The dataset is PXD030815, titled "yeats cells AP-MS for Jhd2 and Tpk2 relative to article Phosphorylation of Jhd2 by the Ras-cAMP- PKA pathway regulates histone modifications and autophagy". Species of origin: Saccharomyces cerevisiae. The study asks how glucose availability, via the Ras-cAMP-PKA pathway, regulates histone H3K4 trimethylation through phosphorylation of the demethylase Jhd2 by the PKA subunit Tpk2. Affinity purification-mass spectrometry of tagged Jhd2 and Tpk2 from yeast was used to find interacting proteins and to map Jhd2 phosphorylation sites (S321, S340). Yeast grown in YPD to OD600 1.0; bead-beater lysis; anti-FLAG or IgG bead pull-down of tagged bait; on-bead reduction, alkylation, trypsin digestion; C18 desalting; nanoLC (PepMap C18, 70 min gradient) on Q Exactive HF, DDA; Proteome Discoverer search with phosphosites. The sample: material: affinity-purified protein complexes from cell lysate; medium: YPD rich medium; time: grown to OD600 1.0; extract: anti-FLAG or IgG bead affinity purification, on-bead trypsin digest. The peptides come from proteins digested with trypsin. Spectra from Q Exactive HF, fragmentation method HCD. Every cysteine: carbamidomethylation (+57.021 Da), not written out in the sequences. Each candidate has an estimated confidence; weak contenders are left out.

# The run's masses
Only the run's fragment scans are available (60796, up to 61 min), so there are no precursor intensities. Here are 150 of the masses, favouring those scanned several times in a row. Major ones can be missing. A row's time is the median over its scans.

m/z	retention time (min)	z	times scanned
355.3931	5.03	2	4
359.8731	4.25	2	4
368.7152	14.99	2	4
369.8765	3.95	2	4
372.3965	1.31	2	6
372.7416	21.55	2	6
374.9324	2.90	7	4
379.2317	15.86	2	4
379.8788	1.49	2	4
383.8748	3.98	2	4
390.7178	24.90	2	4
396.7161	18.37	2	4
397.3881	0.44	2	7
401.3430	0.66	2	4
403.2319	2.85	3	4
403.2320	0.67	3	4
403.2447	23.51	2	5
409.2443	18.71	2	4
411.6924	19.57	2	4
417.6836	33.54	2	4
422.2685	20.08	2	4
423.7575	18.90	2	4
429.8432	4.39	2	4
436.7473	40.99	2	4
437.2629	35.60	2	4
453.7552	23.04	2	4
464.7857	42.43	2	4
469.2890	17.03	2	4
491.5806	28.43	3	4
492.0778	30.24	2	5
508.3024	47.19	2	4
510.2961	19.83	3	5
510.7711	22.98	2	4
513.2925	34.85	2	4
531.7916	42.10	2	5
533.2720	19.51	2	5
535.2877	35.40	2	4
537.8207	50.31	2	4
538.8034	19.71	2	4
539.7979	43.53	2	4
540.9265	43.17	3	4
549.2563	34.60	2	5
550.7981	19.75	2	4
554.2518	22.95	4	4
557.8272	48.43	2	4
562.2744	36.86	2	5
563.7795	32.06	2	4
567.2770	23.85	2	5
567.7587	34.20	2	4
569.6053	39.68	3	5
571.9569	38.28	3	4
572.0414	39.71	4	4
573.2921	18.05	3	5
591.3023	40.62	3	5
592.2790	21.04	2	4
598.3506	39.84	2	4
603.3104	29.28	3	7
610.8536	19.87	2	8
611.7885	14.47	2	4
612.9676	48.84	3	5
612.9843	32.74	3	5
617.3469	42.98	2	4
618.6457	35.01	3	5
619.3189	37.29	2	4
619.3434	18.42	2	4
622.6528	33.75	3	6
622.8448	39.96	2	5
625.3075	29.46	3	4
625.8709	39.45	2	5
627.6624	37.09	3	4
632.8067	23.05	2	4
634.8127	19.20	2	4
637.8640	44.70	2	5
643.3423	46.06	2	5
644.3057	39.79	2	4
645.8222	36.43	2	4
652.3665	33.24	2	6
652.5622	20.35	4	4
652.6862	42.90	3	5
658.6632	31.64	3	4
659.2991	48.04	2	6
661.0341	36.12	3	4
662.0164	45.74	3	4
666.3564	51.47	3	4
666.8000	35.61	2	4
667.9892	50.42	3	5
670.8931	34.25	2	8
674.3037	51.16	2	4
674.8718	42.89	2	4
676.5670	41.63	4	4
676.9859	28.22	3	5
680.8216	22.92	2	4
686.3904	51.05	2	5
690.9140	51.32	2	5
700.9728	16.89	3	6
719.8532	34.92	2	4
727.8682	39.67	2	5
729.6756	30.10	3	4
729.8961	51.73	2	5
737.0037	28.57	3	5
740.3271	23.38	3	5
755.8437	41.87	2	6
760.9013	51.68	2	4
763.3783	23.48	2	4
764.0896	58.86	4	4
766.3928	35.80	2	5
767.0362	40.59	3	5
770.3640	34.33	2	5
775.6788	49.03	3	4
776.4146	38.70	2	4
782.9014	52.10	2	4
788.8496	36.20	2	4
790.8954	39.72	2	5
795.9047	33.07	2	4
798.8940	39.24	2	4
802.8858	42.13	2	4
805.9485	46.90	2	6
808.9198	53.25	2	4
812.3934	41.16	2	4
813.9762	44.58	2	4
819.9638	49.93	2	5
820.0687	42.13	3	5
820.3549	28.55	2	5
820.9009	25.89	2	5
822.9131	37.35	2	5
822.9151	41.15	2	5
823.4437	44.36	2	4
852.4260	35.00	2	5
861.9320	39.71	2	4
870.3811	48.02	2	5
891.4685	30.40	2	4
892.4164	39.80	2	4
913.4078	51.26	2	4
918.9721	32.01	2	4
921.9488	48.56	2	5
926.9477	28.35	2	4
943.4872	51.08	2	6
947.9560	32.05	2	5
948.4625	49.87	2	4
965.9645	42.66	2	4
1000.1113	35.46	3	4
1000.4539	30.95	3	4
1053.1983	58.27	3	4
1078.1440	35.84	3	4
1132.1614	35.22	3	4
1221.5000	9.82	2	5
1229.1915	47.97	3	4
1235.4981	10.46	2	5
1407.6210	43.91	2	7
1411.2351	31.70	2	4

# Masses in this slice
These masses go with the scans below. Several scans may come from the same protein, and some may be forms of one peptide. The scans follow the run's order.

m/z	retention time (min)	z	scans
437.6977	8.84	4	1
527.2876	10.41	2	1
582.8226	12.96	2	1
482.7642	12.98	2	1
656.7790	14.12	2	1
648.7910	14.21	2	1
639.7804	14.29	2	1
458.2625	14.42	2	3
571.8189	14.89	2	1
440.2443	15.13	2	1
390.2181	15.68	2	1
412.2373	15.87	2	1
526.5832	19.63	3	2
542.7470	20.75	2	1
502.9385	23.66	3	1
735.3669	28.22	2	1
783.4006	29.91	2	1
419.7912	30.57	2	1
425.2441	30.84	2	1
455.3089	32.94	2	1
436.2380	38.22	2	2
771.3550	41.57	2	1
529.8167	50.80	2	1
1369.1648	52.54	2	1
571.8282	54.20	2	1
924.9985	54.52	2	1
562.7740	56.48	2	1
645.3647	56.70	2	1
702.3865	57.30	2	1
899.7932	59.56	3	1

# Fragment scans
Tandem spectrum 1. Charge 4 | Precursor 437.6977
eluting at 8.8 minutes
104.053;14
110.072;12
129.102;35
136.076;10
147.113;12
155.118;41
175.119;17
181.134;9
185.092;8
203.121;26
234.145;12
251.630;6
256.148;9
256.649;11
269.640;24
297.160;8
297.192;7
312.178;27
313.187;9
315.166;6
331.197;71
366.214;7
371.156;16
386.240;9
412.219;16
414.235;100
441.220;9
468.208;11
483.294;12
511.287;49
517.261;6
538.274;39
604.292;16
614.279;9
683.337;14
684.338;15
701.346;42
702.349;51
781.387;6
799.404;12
Annotation: 538.274 is y4; 312.178 is y2; 203.121 is a2; 269.640 is y4++; 175.119 is y1; 104.053 is M immonium; 110.072 is H immonium; 136.076 is Y immonium; 441.220 is y3
Suggested sequence: VMTDKYDENNPEHR
Conf.: 0.90

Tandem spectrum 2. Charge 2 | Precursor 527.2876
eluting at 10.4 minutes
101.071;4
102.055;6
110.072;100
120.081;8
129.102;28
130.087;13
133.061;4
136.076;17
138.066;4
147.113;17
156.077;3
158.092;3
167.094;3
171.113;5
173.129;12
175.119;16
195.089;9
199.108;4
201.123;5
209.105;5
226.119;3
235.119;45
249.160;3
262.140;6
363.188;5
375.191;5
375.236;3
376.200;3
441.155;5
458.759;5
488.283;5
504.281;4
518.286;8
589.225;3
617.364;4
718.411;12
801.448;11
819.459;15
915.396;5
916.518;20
Annotation: 110.072 is H immonium; 235.119 is b2; 916.518 is y8; 175.119 is y1; 819.459 is y7; 718.411 is y6; 173.129 is internal-SL-CO; 801.448 is y7-H2O; 518.286 is parent-H2O++; 102.055 is E immonium; 171.113 is internal-PT-CO; 458.759 is y8++; 201.123 is internal-SL; 617.364 is y5; 199.108 is internal-PT; 504.281 is y4; 158.092 is y1-NH3; 375.236 is y3
Suggested sequence: HPTTIESLR
Conf.: 0.99

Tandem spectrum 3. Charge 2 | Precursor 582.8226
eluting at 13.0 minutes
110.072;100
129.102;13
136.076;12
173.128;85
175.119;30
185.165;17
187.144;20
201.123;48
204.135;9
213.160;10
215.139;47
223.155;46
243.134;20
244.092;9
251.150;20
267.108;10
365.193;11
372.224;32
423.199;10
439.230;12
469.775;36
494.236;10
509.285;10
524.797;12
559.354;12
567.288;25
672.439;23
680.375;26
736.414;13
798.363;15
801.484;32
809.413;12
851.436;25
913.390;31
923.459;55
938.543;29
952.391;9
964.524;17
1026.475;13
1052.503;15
Annotation: 110.072 is H immonium; 173.128 is a2; 201.123 is b2; 372.224 is y4; 851.436 is y8; 964.524 is y9; 736.414 is y7; 129.102 is y1-H2O; 365.193 is internal-VQH; 509.285 is y5; 204.135 is y2
Suggested sequence: SLLDVQHPAGK
Conf.: 0.99

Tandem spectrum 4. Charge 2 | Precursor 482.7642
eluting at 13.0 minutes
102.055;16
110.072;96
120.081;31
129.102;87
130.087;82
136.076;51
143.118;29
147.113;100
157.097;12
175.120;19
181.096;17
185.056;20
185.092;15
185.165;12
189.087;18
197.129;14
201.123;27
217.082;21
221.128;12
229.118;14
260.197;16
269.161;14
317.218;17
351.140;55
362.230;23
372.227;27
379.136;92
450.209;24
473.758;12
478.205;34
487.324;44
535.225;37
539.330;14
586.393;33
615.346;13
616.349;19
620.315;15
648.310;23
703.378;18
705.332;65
Annotation: 147.113 is y1; 110.072 is H immonium; 129.102 is y1-H2O; 130.087 is y1-NH3; 372.227 is y4; 201.123 is a2; 620.315 is y6-NH3; 229.118 is b2; 473.758 is parent-H2O++
Suggested sequence: LDVQHPAGK
Conf.: 0.45
Alternative assignments: another sequence or form (confidence 0.55)

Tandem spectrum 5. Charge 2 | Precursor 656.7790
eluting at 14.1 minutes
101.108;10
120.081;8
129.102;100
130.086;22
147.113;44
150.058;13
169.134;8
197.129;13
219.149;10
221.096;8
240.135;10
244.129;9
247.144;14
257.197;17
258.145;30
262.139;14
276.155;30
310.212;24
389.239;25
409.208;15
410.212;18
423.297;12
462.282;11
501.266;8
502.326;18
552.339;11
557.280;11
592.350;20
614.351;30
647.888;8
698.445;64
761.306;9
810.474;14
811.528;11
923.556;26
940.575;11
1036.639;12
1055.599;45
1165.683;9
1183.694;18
Annotation: no assignments
Suggested sequence: unknown

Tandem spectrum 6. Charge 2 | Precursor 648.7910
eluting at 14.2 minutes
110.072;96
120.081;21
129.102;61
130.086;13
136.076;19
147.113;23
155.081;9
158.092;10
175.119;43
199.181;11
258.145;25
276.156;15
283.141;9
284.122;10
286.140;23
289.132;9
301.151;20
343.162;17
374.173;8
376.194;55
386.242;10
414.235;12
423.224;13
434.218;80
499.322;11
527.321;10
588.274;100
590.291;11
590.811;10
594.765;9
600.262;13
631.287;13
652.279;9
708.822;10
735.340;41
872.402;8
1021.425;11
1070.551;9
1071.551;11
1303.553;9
Annotation: 129.102 is y1-H2O; 258.145 is y2-H2O; 147.113 is y1; 120.081 is F immonium; 136.076 is Y immonium; 276.156 is y2; 600.262 is y11++; 130.086 is y1-NH3; 1021.425 is b10
Suggested sequence: PPGFYTGADDEK
Conf.: 0.75
Alternative assignments: another sequence or form (confidence 0.25)

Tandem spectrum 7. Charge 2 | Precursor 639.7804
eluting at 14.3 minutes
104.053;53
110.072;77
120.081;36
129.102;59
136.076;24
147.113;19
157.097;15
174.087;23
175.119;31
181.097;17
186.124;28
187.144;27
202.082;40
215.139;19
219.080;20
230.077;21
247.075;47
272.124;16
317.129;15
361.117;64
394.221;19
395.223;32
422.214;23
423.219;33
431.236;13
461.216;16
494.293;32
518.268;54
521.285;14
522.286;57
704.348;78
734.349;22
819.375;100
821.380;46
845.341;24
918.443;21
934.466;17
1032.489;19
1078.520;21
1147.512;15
Annotation: 819.375 is y6; 704.348 is y5; 361.117 is b3; 518.268 is y4; 104.053 is M immonium; 247.075 is b2; 175.119 is y1; 918.443 is y7; 219.080 is a2; 1032.489 is y8; 1147.512 is y9; 431.236 is y3
Suggested sequence: MDNVDWSQQR
Conf.: 0.99

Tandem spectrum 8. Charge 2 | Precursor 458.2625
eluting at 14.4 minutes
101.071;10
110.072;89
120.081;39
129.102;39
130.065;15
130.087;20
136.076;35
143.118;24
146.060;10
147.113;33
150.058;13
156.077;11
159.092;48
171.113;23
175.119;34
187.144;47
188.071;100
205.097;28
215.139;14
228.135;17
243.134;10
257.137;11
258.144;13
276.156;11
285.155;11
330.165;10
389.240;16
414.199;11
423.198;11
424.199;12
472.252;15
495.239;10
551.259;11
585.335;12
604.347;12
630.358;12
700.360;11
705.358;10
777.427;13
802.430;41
Annotation: 802.430 is y7; 129.102 is y1-H2O; 147.113 is y1; 143.118 is a2; 171.113 is b2; 130.087 is y1-NH3; 389.240 is y3; 258.144 is y2-H2O; 285.155 is b3; 276.156 is y2; 414.199 is internal-GNLE
Suggested sequence: LGNLEIEK
Conf.: 0.99

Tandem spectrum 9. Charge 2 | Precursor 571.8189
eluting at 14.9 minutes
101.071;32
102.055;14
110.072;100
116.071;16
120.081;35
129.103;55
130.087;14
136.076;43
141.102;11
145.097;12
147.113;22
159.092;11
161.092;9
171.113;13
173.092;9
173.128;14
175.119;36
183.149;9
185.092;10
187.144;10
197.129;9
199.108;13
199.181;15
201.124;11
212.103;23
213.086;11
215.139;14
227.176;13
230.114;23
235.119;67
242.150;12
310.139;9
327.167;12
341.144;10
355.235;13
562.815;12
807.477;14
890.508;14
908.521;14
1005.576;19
Annotation: 110.072 is H immonium; 235.119 is b2; 175.119 is y1; 120.081 is F immonium; 1005.576 is y9; 908.521 is y8; 890.508 is y8-H2O; 807.477 is y7; 562.815 is parent-H2O++
Suggested sequence: HPTTIITGFR
Conf.: 0.80
Alternative assignments: another sequence or form (confidence 0.20)

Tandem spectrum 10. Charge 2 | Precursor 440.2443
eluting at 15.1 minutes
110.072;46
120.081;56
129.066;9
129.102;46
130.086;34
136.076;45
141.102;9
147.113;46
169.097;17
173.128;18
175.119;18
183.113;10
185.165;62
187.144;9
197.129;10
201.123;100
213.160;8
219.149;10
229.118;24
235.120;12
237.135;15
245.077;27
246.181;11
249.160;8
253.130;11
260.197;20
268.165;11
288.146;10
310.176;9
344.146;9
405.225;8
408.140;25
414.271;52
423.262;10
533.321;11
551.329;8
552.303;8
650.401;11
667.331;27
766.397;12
Annotation: 185.165 is a2; 147.113 is y1; 129.102 is y1-H2O; 136.076 is Y immonium; 130.086 is y1-NH3; 667.331 is y5; 408.140 is internal-DEY; 260.197 is y2; 766.397 is y6; 423.262 is y3; 344.146 is internal-VDE; 310.176 is b3-H2O; 213.160 is b2; 552.303 is y4
Suggested sequence: LVDEYIK
Conf.: 0.50
Alternative assignments: LVDEYLK (confidence 0.50)
The sequence fits with Ile and with Leu.

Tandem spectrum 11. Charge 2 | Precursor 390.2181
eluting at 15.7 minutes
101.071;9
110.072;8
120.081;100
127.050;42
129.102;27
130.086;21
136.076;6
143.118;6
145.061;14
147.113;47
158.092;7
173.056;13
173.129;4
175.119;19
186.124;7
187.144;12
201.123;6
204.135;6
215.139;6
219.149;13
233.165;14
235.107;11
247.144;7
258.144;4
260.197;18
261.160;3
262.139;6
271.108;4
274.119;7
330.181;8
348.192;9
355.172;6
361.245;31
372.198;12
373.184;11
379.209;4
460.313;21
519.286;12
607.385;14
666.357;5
Annotation: 120.081 is F immonium; 147.113 is y1; 361.245 is y3; 129.102 is y1-H2O; 130.086 is y1-NH3; 460.313 is y4; 260.197 is y2; 607.385 is y5; 145.061 is a2; 219.149 is internal-FV-CO; 173.056 is b2; 187.144 is internal-TL-CO; 348.192 is internal-FVT; 330.181 is internal-FVT-H2O; 247.144 is internal-FV; 215.139 is internal-TL; 201.123 is internal-VT; 173.129 is internal-VT-CO
Suggested sequence: GDFVTLK
Conf.: 0.98

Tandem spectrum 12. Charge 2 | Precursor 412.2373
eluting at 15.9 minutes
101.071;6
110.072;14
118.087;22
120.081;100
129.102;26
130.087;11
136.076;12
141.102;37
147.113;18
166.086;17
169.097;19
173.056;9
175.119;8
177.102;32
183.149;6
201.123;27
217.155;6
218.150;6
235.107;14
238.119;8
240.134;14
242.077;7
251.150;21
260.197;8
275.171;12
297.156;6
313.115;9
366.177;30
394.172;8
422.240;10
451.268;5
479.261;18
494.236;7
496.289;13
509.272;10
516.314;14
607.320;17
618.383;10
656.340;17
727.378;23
Annotation: 366.177 is b3; 118.087 is y1; 251.150 is b2; 479.261 is b4; 607.320 is b5; 240.134 is b4++; 110.072 is H immonium; 494.236 is internal-HDIQ; 101.071 is Q immonium; 217.155 is y2; 451.268 is a4
Suggested sequence: LHDIQVV
Conf.: 0.95

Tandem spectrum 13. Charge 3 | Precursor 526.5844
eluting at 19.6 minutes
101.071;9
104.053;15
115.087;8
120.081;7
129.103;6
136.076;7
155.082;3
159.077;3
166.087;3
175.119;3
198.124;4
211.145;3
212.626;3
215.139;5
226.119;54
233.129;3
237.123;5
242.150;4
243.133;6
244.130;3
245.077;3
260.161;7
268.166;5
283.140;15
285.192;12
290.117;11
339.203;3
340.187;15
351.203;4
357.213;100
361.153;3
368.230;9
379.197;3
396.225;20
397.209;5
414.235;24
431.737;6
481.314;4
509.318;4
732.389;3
Annotation: 414.235 is y8-H2O++; 104.053 is M immonium; 243.133 is b2; 129.103 is y1-H2O; 215.139 is a2; 732.389 is y7; 244.130 is y5-NH3++
Suggested sequence: LEDEMDIDLDGGKK
Conf.: 0.60
Alternative assignments: another sequence or form (confidence 0.40)

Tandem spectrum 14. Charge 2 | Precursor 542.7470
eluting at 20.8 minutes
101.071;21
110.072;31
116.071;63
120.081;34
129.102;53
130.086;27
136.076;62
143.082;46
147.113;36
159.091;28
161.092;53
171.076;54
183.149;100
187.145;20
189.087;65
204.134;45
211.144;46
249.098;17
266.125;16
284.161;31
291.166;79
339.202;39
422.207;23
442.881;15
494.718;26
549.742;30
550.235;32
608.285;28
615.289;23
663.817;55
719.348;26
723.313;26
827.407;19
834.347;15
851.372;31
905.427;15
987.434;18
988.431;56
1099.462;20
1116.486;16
Annotation: 136.076 is Y immonium; 120.081 is F immonium; 827.407 is y6; 987.434 is y7
Suggested sequence: PCYFDINR
Conf.: 0.55
Alternative assignments: another sequence or form (confidence 0.45)

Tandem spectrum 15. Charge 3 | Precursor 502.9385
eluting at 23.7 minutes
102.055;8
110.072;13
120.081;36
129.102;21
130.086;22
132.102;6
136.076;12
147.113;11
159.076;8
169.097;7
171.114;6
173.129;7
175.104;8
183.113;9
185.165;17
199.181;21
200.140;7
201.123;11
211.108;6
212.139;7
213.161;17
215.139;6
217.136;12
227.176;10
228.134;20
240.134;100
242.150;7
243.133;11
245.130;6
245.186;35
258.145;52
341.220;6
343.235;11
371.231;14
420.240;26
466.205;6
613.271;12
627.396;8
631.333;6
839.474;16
Annotation: 120.081 is F immonium; 130.086 is y1-NH3; 129.102 is y1-H2O; 147.113 is y1; 175.104 is a2; 102.055 is E immonium
Suggested sequence: TTPTLFEN[+0.9840]DVIKK
Conf.: 0.25
Alternative assignments: KTIFSNIQDIAEK (confidence 0.05); another sequence or form (confidence 0.70)
Different peptides fit this precursor.

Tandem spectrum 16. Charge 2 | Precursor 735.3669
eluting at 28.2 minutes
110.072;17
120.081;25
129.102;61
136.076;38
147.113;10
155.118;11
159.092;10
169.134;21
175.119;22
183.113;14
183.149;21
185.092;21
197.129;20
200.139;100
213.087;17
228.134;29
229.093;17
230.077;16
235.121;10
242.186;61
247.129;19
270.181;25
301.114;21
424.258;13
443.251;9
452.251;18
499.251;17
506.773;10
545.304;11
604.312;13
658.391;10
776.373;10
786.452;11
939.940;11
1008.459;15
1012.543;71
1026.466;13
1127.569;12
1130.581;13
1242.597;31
Annotation: 200.139 is a2; 1012.543 is y8; 1242.597 is y10; 228.134 is b2; 175.119 is y1; 499.251 is internal-QLEQ; 1127.569 is y9; 545.304 is y4; 786.452 is y6; 506.773 is y8++; 658.391 is y5
Suggested sequence: NIDDPEQLEQIR
Conf.: 0.99

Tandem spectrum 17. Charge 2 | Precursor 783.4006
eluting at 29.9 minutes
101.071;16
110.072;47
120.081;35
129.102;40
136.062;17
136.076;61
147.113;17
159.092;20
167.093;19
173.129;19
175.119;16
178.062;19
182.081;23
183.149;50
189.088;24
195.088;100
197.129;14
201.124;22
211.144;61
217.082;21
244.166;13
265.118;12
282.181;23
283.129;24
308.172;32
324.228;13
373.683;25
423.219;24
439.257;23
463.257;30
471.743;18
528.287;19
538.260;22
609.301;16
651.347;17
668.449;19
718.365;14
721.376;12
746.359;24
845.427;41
Annotation: 195.088 is b2; 136.076 is Y immonium; 211.144 is internal-PI; 183.149 is internal-PI-CO; 110.072 is H immonium; 845.427 is b8; 308.172 is b3; 373.683 is b7++; 746.359 is b7; 283.129 is y2; 189.088 is internal-DT-CO; 423.219 is b8++; 182.081 is y1; 439.257 is internal-PIID; 538.260 is b5; 217.082 is internal-DT; 528.287 is b10++; 167.093 is a2; 471.743 is b9++; 609.301 is b6; 197.129 is internal-VP; 718.365 is a7; 324.228 is internal-PII; 265.118 is y2-H2O; 721.376 is y6
Suggested sequence: GHITEAHVPIIDTY
Conf.: 0.99

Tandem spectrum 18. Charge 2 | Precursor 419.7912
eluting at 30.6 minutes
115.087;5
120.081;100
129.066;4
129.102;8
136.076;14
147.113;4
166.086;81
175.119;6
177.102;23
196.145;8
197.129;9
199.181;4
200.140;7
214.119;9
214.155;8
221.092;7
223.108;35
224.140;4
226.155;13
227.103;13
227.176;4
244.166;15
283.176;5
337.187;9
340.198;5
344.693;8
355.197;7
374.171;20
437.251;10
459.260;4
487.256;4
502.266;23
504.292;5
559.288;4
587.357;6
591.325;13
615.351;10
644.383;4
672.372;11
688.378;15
Annotation: 244.166 is y2; 226.155 is y2-H2O; 129.102 is y1-H2O; 115.087 is a2; 147.113 is y1
Suggested sequence: AALLIIPK
Conf.: 0.50
Alternative assignments: another sequence or form (confidence 0.50)

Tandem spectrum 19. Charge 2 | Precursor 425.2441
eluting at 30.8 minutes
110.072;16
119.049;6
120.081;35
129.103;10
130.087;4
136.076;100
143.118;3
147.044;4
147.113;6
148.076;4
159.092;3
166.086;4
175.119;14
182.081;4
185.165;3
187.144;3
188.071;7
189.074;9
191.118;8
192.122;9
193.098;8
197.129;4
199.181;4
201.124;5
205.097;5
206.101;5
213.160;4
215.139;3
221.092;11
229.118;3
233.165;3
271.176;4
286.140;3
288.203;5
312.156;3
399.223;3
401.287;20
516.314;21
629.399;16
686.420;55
Annotation: 136.076 is Y immonium; 686.420 is y6; 516.314 is y4; 401.287 is y3; 629.399 is y5; 175.119 is y1; 221.092 is b2; 193.098 is a2; 201.124 is internal-LD-CO; 288.203 is y2; 271.176 is y2-NH3; 286.140 is internal-GLD; 229.118 is internal-LD; 399.223 is internal-GLDL
Suggested sequence: YGLDLIR
Conf.: 0.99

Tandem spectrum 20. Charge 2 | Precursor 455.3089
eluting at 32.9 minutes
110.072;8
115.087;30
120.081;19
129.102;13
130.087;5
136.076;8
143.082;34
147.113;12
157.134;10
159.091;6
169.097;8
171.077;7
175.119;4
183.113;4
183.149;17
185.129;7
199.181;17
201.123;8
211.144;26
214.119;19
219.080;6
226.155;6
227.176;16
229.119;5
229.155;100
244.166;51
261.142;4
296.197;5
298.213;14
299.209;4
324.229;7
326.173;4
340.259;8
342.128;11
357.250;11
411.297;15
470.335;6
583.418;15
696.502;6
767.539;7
Annotation: 244.166 is y2; 143.082 is b2; 115.087 is a2; 214.119 is b3; 583.418 is y5; 411.297 is internal-ALLI; 298.213 is internal-ALL; 129.102 is y1-H2O; 147.113 is y1; 357.250 is y3; 340.259 is internal-LLI; 324.229 is internal-IIP; 767.539 is y7; 470.335 is y4; 226.155 is y2-H2O; 696.502 is y6; 130.087 is y1-NH3
Suggested sequence: AAALLIIPK
Conf.: 0.99

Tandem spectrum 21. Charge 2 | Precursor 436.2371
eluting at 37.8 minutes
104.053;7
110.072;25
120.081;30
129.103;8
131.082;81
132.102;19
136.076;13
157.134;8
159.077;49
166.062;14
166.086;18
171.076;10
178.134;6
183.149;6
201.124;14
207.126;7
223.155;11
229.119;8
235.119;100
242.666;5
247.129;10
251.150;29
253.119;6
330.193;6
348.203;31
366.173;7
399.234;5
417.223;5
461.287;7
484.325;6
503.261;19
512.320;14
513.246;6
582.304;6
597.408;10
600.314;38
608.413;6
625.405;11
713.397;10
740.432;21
Annotation: 235.119 is internal-PH; 131.082 is a2; 159.077 is b2; 600.314 is y5; 348.203 is internal-LPH; 120.081 is F immonium; 251.150 is internal-HL; 110.072 is H immonium; 503.261 is y4; 166.086 is y1; 201.124 is internal-LS; 223.155 is internal-HL-CO; 713.397 is y6; 207.126 is internal-PH-CO; 461.287 is internal-LPHL; 582.304 is y5-H2O; 253.119 is y2
Suggested sequence: SALPHLSF
Conf.: 0.98

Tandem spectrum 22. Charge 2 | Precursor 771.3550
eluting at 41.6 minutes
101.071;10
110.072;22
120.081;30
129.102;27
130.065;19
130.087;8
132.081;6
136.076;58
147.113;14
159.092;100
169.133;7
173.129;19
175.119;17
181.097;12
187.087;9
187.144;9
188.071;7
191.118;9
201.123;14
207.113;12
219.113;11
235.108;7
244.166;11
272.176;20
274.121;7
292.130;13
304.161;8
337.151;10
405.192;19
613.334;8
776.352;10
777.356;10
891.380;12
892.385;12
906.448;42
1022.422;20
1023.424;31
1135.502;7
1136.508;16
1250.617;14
Annotation: 159.092 is W immonium; 1023.424 is y8 iso1; 120.081 is F immonium; 1022.422 is y8; 405.192 is b3; 175.119 is y1; 1136.508 is y9 iso1; 892.385 is y7 iso1; 891.380 is y7; 219.113 is b2; 777.356 is y6 iso1; 101.071 is Q immonium; 776.352 is y6; 191.118 is a2; 304.161 is y2; 1135.502 is y9
Suggested sequence: FAWIMDQTNEER with an M+2 precursor
Conf.: 0.99

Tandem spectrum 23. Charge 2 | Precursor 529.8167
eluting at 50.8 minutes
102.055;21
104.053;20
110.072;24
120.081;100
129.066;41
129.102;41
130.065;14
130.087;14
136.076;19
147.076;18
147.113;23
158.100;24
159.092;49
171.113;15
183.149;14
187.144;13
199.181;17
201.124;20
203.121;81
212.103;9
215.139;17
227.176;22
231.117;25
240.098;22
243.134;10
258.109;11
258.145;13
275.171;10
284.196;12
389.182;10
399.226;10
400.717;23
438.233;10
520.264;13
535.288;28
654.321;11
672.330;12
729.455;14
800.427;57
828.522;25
Annotation: 203.121 is a2; 129.102 is y1-H2O; 828.522 is y8; 231.117 is b2; 147.113 is y1; 104.053 is M immonium; 130.087 is y1-NH3; 729.455 is y7; 284.196 is internal-LAV; 399.226 is internal-VDAL
Suggested sequence: MVVDALLAVK
Conf.: 0.65
Alternative assignments: another sequence or form (confidence 0.35)

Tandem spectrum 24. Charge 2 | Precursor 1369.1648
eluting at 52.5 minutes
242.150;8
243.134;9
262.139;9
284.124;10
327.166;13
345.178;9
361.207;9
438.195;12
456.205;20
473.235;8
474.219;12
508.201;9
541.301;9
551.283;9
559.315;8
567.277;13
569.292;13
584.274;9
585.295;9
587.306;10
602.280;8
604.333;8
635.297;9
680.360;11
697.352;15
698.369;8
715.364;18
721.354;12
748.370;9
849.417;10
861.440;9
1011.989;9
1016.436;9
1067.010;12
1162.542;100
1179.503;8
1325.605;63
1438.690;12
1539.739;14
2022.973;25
Annotation: 1162.542 is y10; 1325.605 is y11; 2022.973 is y18; 456.205 is b5-H2O; 715.364 is b7; 697.352 is b7-H2O; 1539.739 is y13; 569.292 is b6-H2O; 474.219 is b5; 721.354 is y6; 1067.010 is y19-H2O++; 1438.690 is y12; 587.306 is b6; 284.124 is internal-PGE; 849.417 is y7; 1011.989 is y18++; 243.134 is b2; 262.139 is y2; 361.207 is y3; 345.178 is internal-SGSI; 242.150 is internal-IQ
Suggested sequence: LESGSIQPGESLTIYPSEQSCIVDK
Conf.: 0.99

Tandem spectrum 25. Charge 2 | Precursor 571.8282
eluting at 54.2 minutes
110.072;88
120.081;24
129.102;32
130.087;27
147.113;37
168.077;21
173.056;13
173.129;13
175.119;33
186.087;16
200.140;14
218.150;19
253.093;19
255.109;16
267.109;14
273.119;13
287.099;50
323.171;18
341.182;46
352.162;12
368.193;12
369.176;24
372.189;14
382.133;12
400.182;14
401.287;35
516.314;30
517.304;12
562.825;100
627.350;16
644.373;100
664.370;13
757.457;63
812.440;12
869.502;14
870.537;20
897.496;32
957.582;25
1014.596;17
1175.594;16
Annotation: 644.373 is y5; 562.825 is parent-H2O++; 757.457 is y6; 401.287 is y3; 175.119 is y1; 516.314 is y4; 957.582 is y8; 369.176 is b4-NH3; 168.077 is b2-H2O; 870.537 is y7; 1014.596 is y9; 627.350 is b6; 186.087 is b2; 255.109 is b3-H2O; 273.119 is b3; 368.193 is b4-H2O
Suggested sequence: QGSLIQDLLR
Conf.: 0.99

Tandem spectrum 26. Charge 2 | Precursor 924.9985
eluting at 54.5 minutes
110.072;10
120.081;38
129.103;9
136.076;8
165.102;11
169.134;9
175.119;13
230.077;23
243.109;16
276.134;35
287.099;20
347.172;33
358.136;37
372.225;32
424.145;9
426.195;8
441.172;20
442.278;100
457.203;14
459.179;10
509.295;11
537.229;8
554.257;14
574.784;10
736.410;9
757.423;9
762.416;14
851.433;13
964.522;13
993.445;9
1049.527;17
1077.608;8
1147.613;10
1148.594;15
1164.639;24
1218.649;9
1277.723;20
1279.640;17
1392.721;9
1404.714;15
Against scan 3, this peptide measures about 684.35 Da heavier. The peaks in common include scan 3's y4, y7, y8 and y9.
Annotation: 358.136 is b4; 372.225 is y4; 1164.639 is y11; 230.077 is b2; 1277.723 is y12; 287.099 is b3; 441.172 is b5-H2O; 554.257 is b6-H2O; 964.522 is y9; 851.433 is y8; 1147.613 is y11-NH3; 110.072 is H immonium; 459.179 is b5; 736.410 is y7; 129.103 is y1-H2O; 1077.608 is y10
Suggested sequence: NDGATILSLLDVQHPAGK
Conf.: 0.99

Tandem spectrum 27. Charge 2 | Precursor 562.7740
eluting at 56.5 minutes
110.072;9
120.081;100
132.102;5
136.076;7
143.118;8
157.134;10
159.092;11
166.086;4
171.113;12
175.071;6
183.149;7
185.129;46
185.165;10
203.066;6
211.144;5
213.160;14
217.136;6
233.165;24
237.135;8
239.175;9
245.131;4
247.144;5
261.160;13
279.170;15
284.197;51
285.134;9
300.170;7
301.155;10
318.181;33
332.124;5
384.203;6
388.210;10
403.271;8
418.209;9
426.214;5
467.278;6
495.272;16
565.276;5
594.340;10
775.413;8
Annotation: 120.081 is F immonium; 495.272 is internal-PIFH; 388.210 is y6++; 594.340 is internal-PIFHV; 110.072 is H immonium; 418.209 is y3; 775.413 is y6; 136.076 is Y immonium; 175.071 is a2; 203.066 is b2; 384.203 is internal-FHV; 565.276 is y4; 332.124 is b3-H2O
Suggested sequence: DSFPIFHVY
Conf.: 0.70
Alternative assignments: another sequence or form (confidence 0.30)

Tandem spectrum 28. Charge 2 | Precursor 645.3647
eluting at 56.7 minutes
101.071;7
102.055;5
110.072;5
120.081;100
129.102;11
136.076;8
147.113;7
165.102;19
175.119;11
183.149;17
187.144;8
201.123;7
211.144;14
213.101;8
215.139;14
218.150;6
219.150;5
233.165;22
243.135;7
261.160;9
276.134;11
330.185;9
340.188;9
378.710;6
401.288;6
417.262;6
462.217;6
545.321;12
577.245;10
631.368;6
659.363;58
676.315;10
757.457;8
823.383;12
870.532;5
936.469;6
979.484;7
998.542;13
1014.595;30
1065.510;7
Compared with scan 25, this peptide measures about 147.07 Da heavier. The peaks in common include scan 25's y1, y3, y6 and y9.
Annotation: 120.081 is F immonium; 1014.595 is y9; 276.134 is b2; 175.119 is y1; 757.457 is y6; 101.071 is Q immonium; 401.288 is y3
Suggested sequence: FQGSLIQDLLR
Conf.: 0.99

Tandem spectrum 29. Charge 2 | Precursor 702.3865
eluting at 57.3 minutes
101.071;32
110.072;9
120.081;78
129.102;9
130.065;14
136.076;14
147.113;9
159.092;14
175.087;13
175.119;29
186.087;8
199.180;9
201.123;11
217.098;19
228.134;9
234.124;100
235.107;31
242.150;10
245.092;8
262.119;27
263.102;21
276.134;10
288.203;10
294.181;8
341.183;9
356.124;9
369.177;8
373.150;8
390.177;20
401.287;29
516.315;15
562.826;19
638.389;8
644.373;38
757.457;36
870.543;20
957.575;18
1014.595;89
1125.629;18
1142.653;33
Compared with scan 28, the neutral mass is about 114.04 Da heavier. The peaks in common include scan 28's y1, y3, y6 and y9. Shifted by that mass: scan 28's b2 to 390.177 (b3 here).
Annotation: 234.124 is a2; 1014.595 is y9; 120.081 is F immonium; 644.373 is y5; 757.457 is y6; 1142.653 is y10; 101.071 is Q immonium; 175.119 is y1; 401.287 is y3; 262.119 is b2; 390.177 is b3; 870.543 is y7; 562.826 is y10-H2O++; 957.575 is y8; 1125.629 is y10-NH3; 516.315 is y4; 201.123 is internal-SL; 276.134 is internal-FQ; 242.150 is internal-IQ; 288.203 is y2; 373.150 is b3-NH3; 186.087 is internal-QG; 245.092 is b2-NH3
Suggested sequence: NFQGSLIQDLLR
Conf.: 0.99

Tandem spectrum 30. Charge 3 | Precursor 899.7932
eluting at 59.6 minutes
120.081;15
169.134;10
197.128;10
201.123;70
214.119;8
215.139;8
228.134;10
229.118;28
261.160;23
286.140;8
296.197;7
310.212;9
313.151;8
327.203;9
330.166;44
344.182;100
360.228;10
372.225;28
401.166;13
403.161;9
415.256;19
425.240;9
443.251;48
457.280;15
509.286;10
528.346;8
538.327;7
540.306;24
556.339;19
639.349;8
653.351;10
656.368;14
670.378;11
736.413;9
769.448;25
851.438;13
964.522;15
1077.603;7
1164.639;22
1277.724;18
Relative to scan 26, this peptide measures about 848.38 Da heavier. Recurring here: that scan's y4, y7, y8, y9, y10, y11 and y12.
Annotation: 201.123 is a2; 229.118 is b2; 372.225 is y4; 1164.639 is y11; 415.256 is internal-TILS; 1277.724 is y12; 964.522 is y9; 120.081 is F immonium; 851.438 is y8; 401.166 is b4; 509.286 is y5; 736.413 is y7; 286.140 is b3; 1077.603 is y10
Suggested sequence: DIGDFTVTNDGATILSLLDVQHPAGK
Conf.: 0.90

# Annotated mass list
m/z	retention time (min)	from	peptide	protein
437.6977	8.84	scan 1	VMTDKYDENNPEHR	ERG6
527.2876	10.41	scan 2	HPTTIESLR	SEC65
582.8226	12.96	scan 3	SLLDVQHPAGK	TCP1
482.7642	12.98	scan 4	LDVQHPAGK (only a guess)	TCP1, if the peptide is right
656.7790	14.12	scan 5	unknown	-
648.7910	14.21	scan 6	PPGFYTGADDEK (uncertain)	GRE3, if the peptide is right
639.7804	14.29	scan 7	MDNVDWSQQR	HBS1
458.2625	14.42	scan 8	LGNLEIEK	GRE3
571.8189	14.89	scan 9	HPTTIITGFR (uncertain)	TCP1, if the peptide is right
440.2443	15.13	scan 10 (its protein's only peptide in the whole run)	LVDEYIK (I or L uncertain)	RRP1 (or a close relative) (rests on one peptide)
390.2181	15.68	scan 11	GDFVTLK	HBS1
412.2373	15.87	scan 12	LHDIQVV	GRE3
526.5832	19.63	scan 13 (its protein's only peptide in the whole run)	LEDEMDIDLDGGKK (uncertain)	ALB1, if the peptide is right (rests on one peptide)
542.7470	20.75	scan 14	PCYFDINR (uncertain)	SEC65, if the peptide is right
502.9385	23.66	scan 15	TTPTLFEN[+0.9840]DVIKK (only a guess)	GRE3, if the peptide is right
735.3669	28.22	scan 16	NIDDPEQLEQIR	TCP1
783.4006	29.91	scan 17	GHITEAHVPIIDTY	GRE3
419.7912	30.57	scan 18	AALLIIPK (uncertain)	TCP1, if the peptide is right
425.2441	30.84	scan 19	YGLDLIR	TCP1
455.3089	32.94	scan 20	AAALLIIPK	TCP1
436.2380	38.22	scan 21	SALPHLSF	HBS1
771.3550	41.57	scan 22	FAWIMDQTNEER with an M+2 precursor	HBS1
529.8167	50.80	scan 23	MVVDALLAVK (uncertain)	TCP1, if the peptide is right
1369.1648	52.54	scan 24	LESGSIQPGESLTIYPSEQSCIVDK	HBS1
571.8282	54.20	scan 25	QGSLIQDLLR	GRE3
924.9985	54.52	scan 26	NDGATILSLLDVQHPAGK	TCP1
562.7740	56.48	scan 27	DSFPIFHVY (uncertain)	SDS23 (or a close relative), if the peptide is right
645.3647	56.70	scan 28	FQGSLIQDLLR	GRE3
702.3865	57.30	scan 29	NFQGSLIQDLLR	GRE3
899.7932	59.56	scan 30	DIGDFTVTNDGATILSLLDVQHPAGK	TCP1

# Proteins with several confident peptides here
- Scans 3, 16, 19, 20, 26 and 30: 6 peptides of T-complex protein 1 subunit alpha (TCP1, P12612). These scans cover residues 56-81, 263-274, 452-460 and 500-506 of its 559 residues. Scans 4, 9, 18 and 23 may belong here too.
- Scans 7, 11, 21, 22 and 24: 5 peptides of Elongation factor 1 alpha-like protein (HBS1, P32769). These scans cover residues 163-170, 216-227, 315-324, 425-449 and 471-477 of its 611 residues.
- Scans 8, 12, 17, 25, 28 and 29: 6 peptides of NADPH-dependent aldose reductase GRE3 (GRE3, P38715). These scans cover residues 139-152, 171-182, 210-216 and 284-291 of its 327 residues. Scans 6 and 15 may belong here too.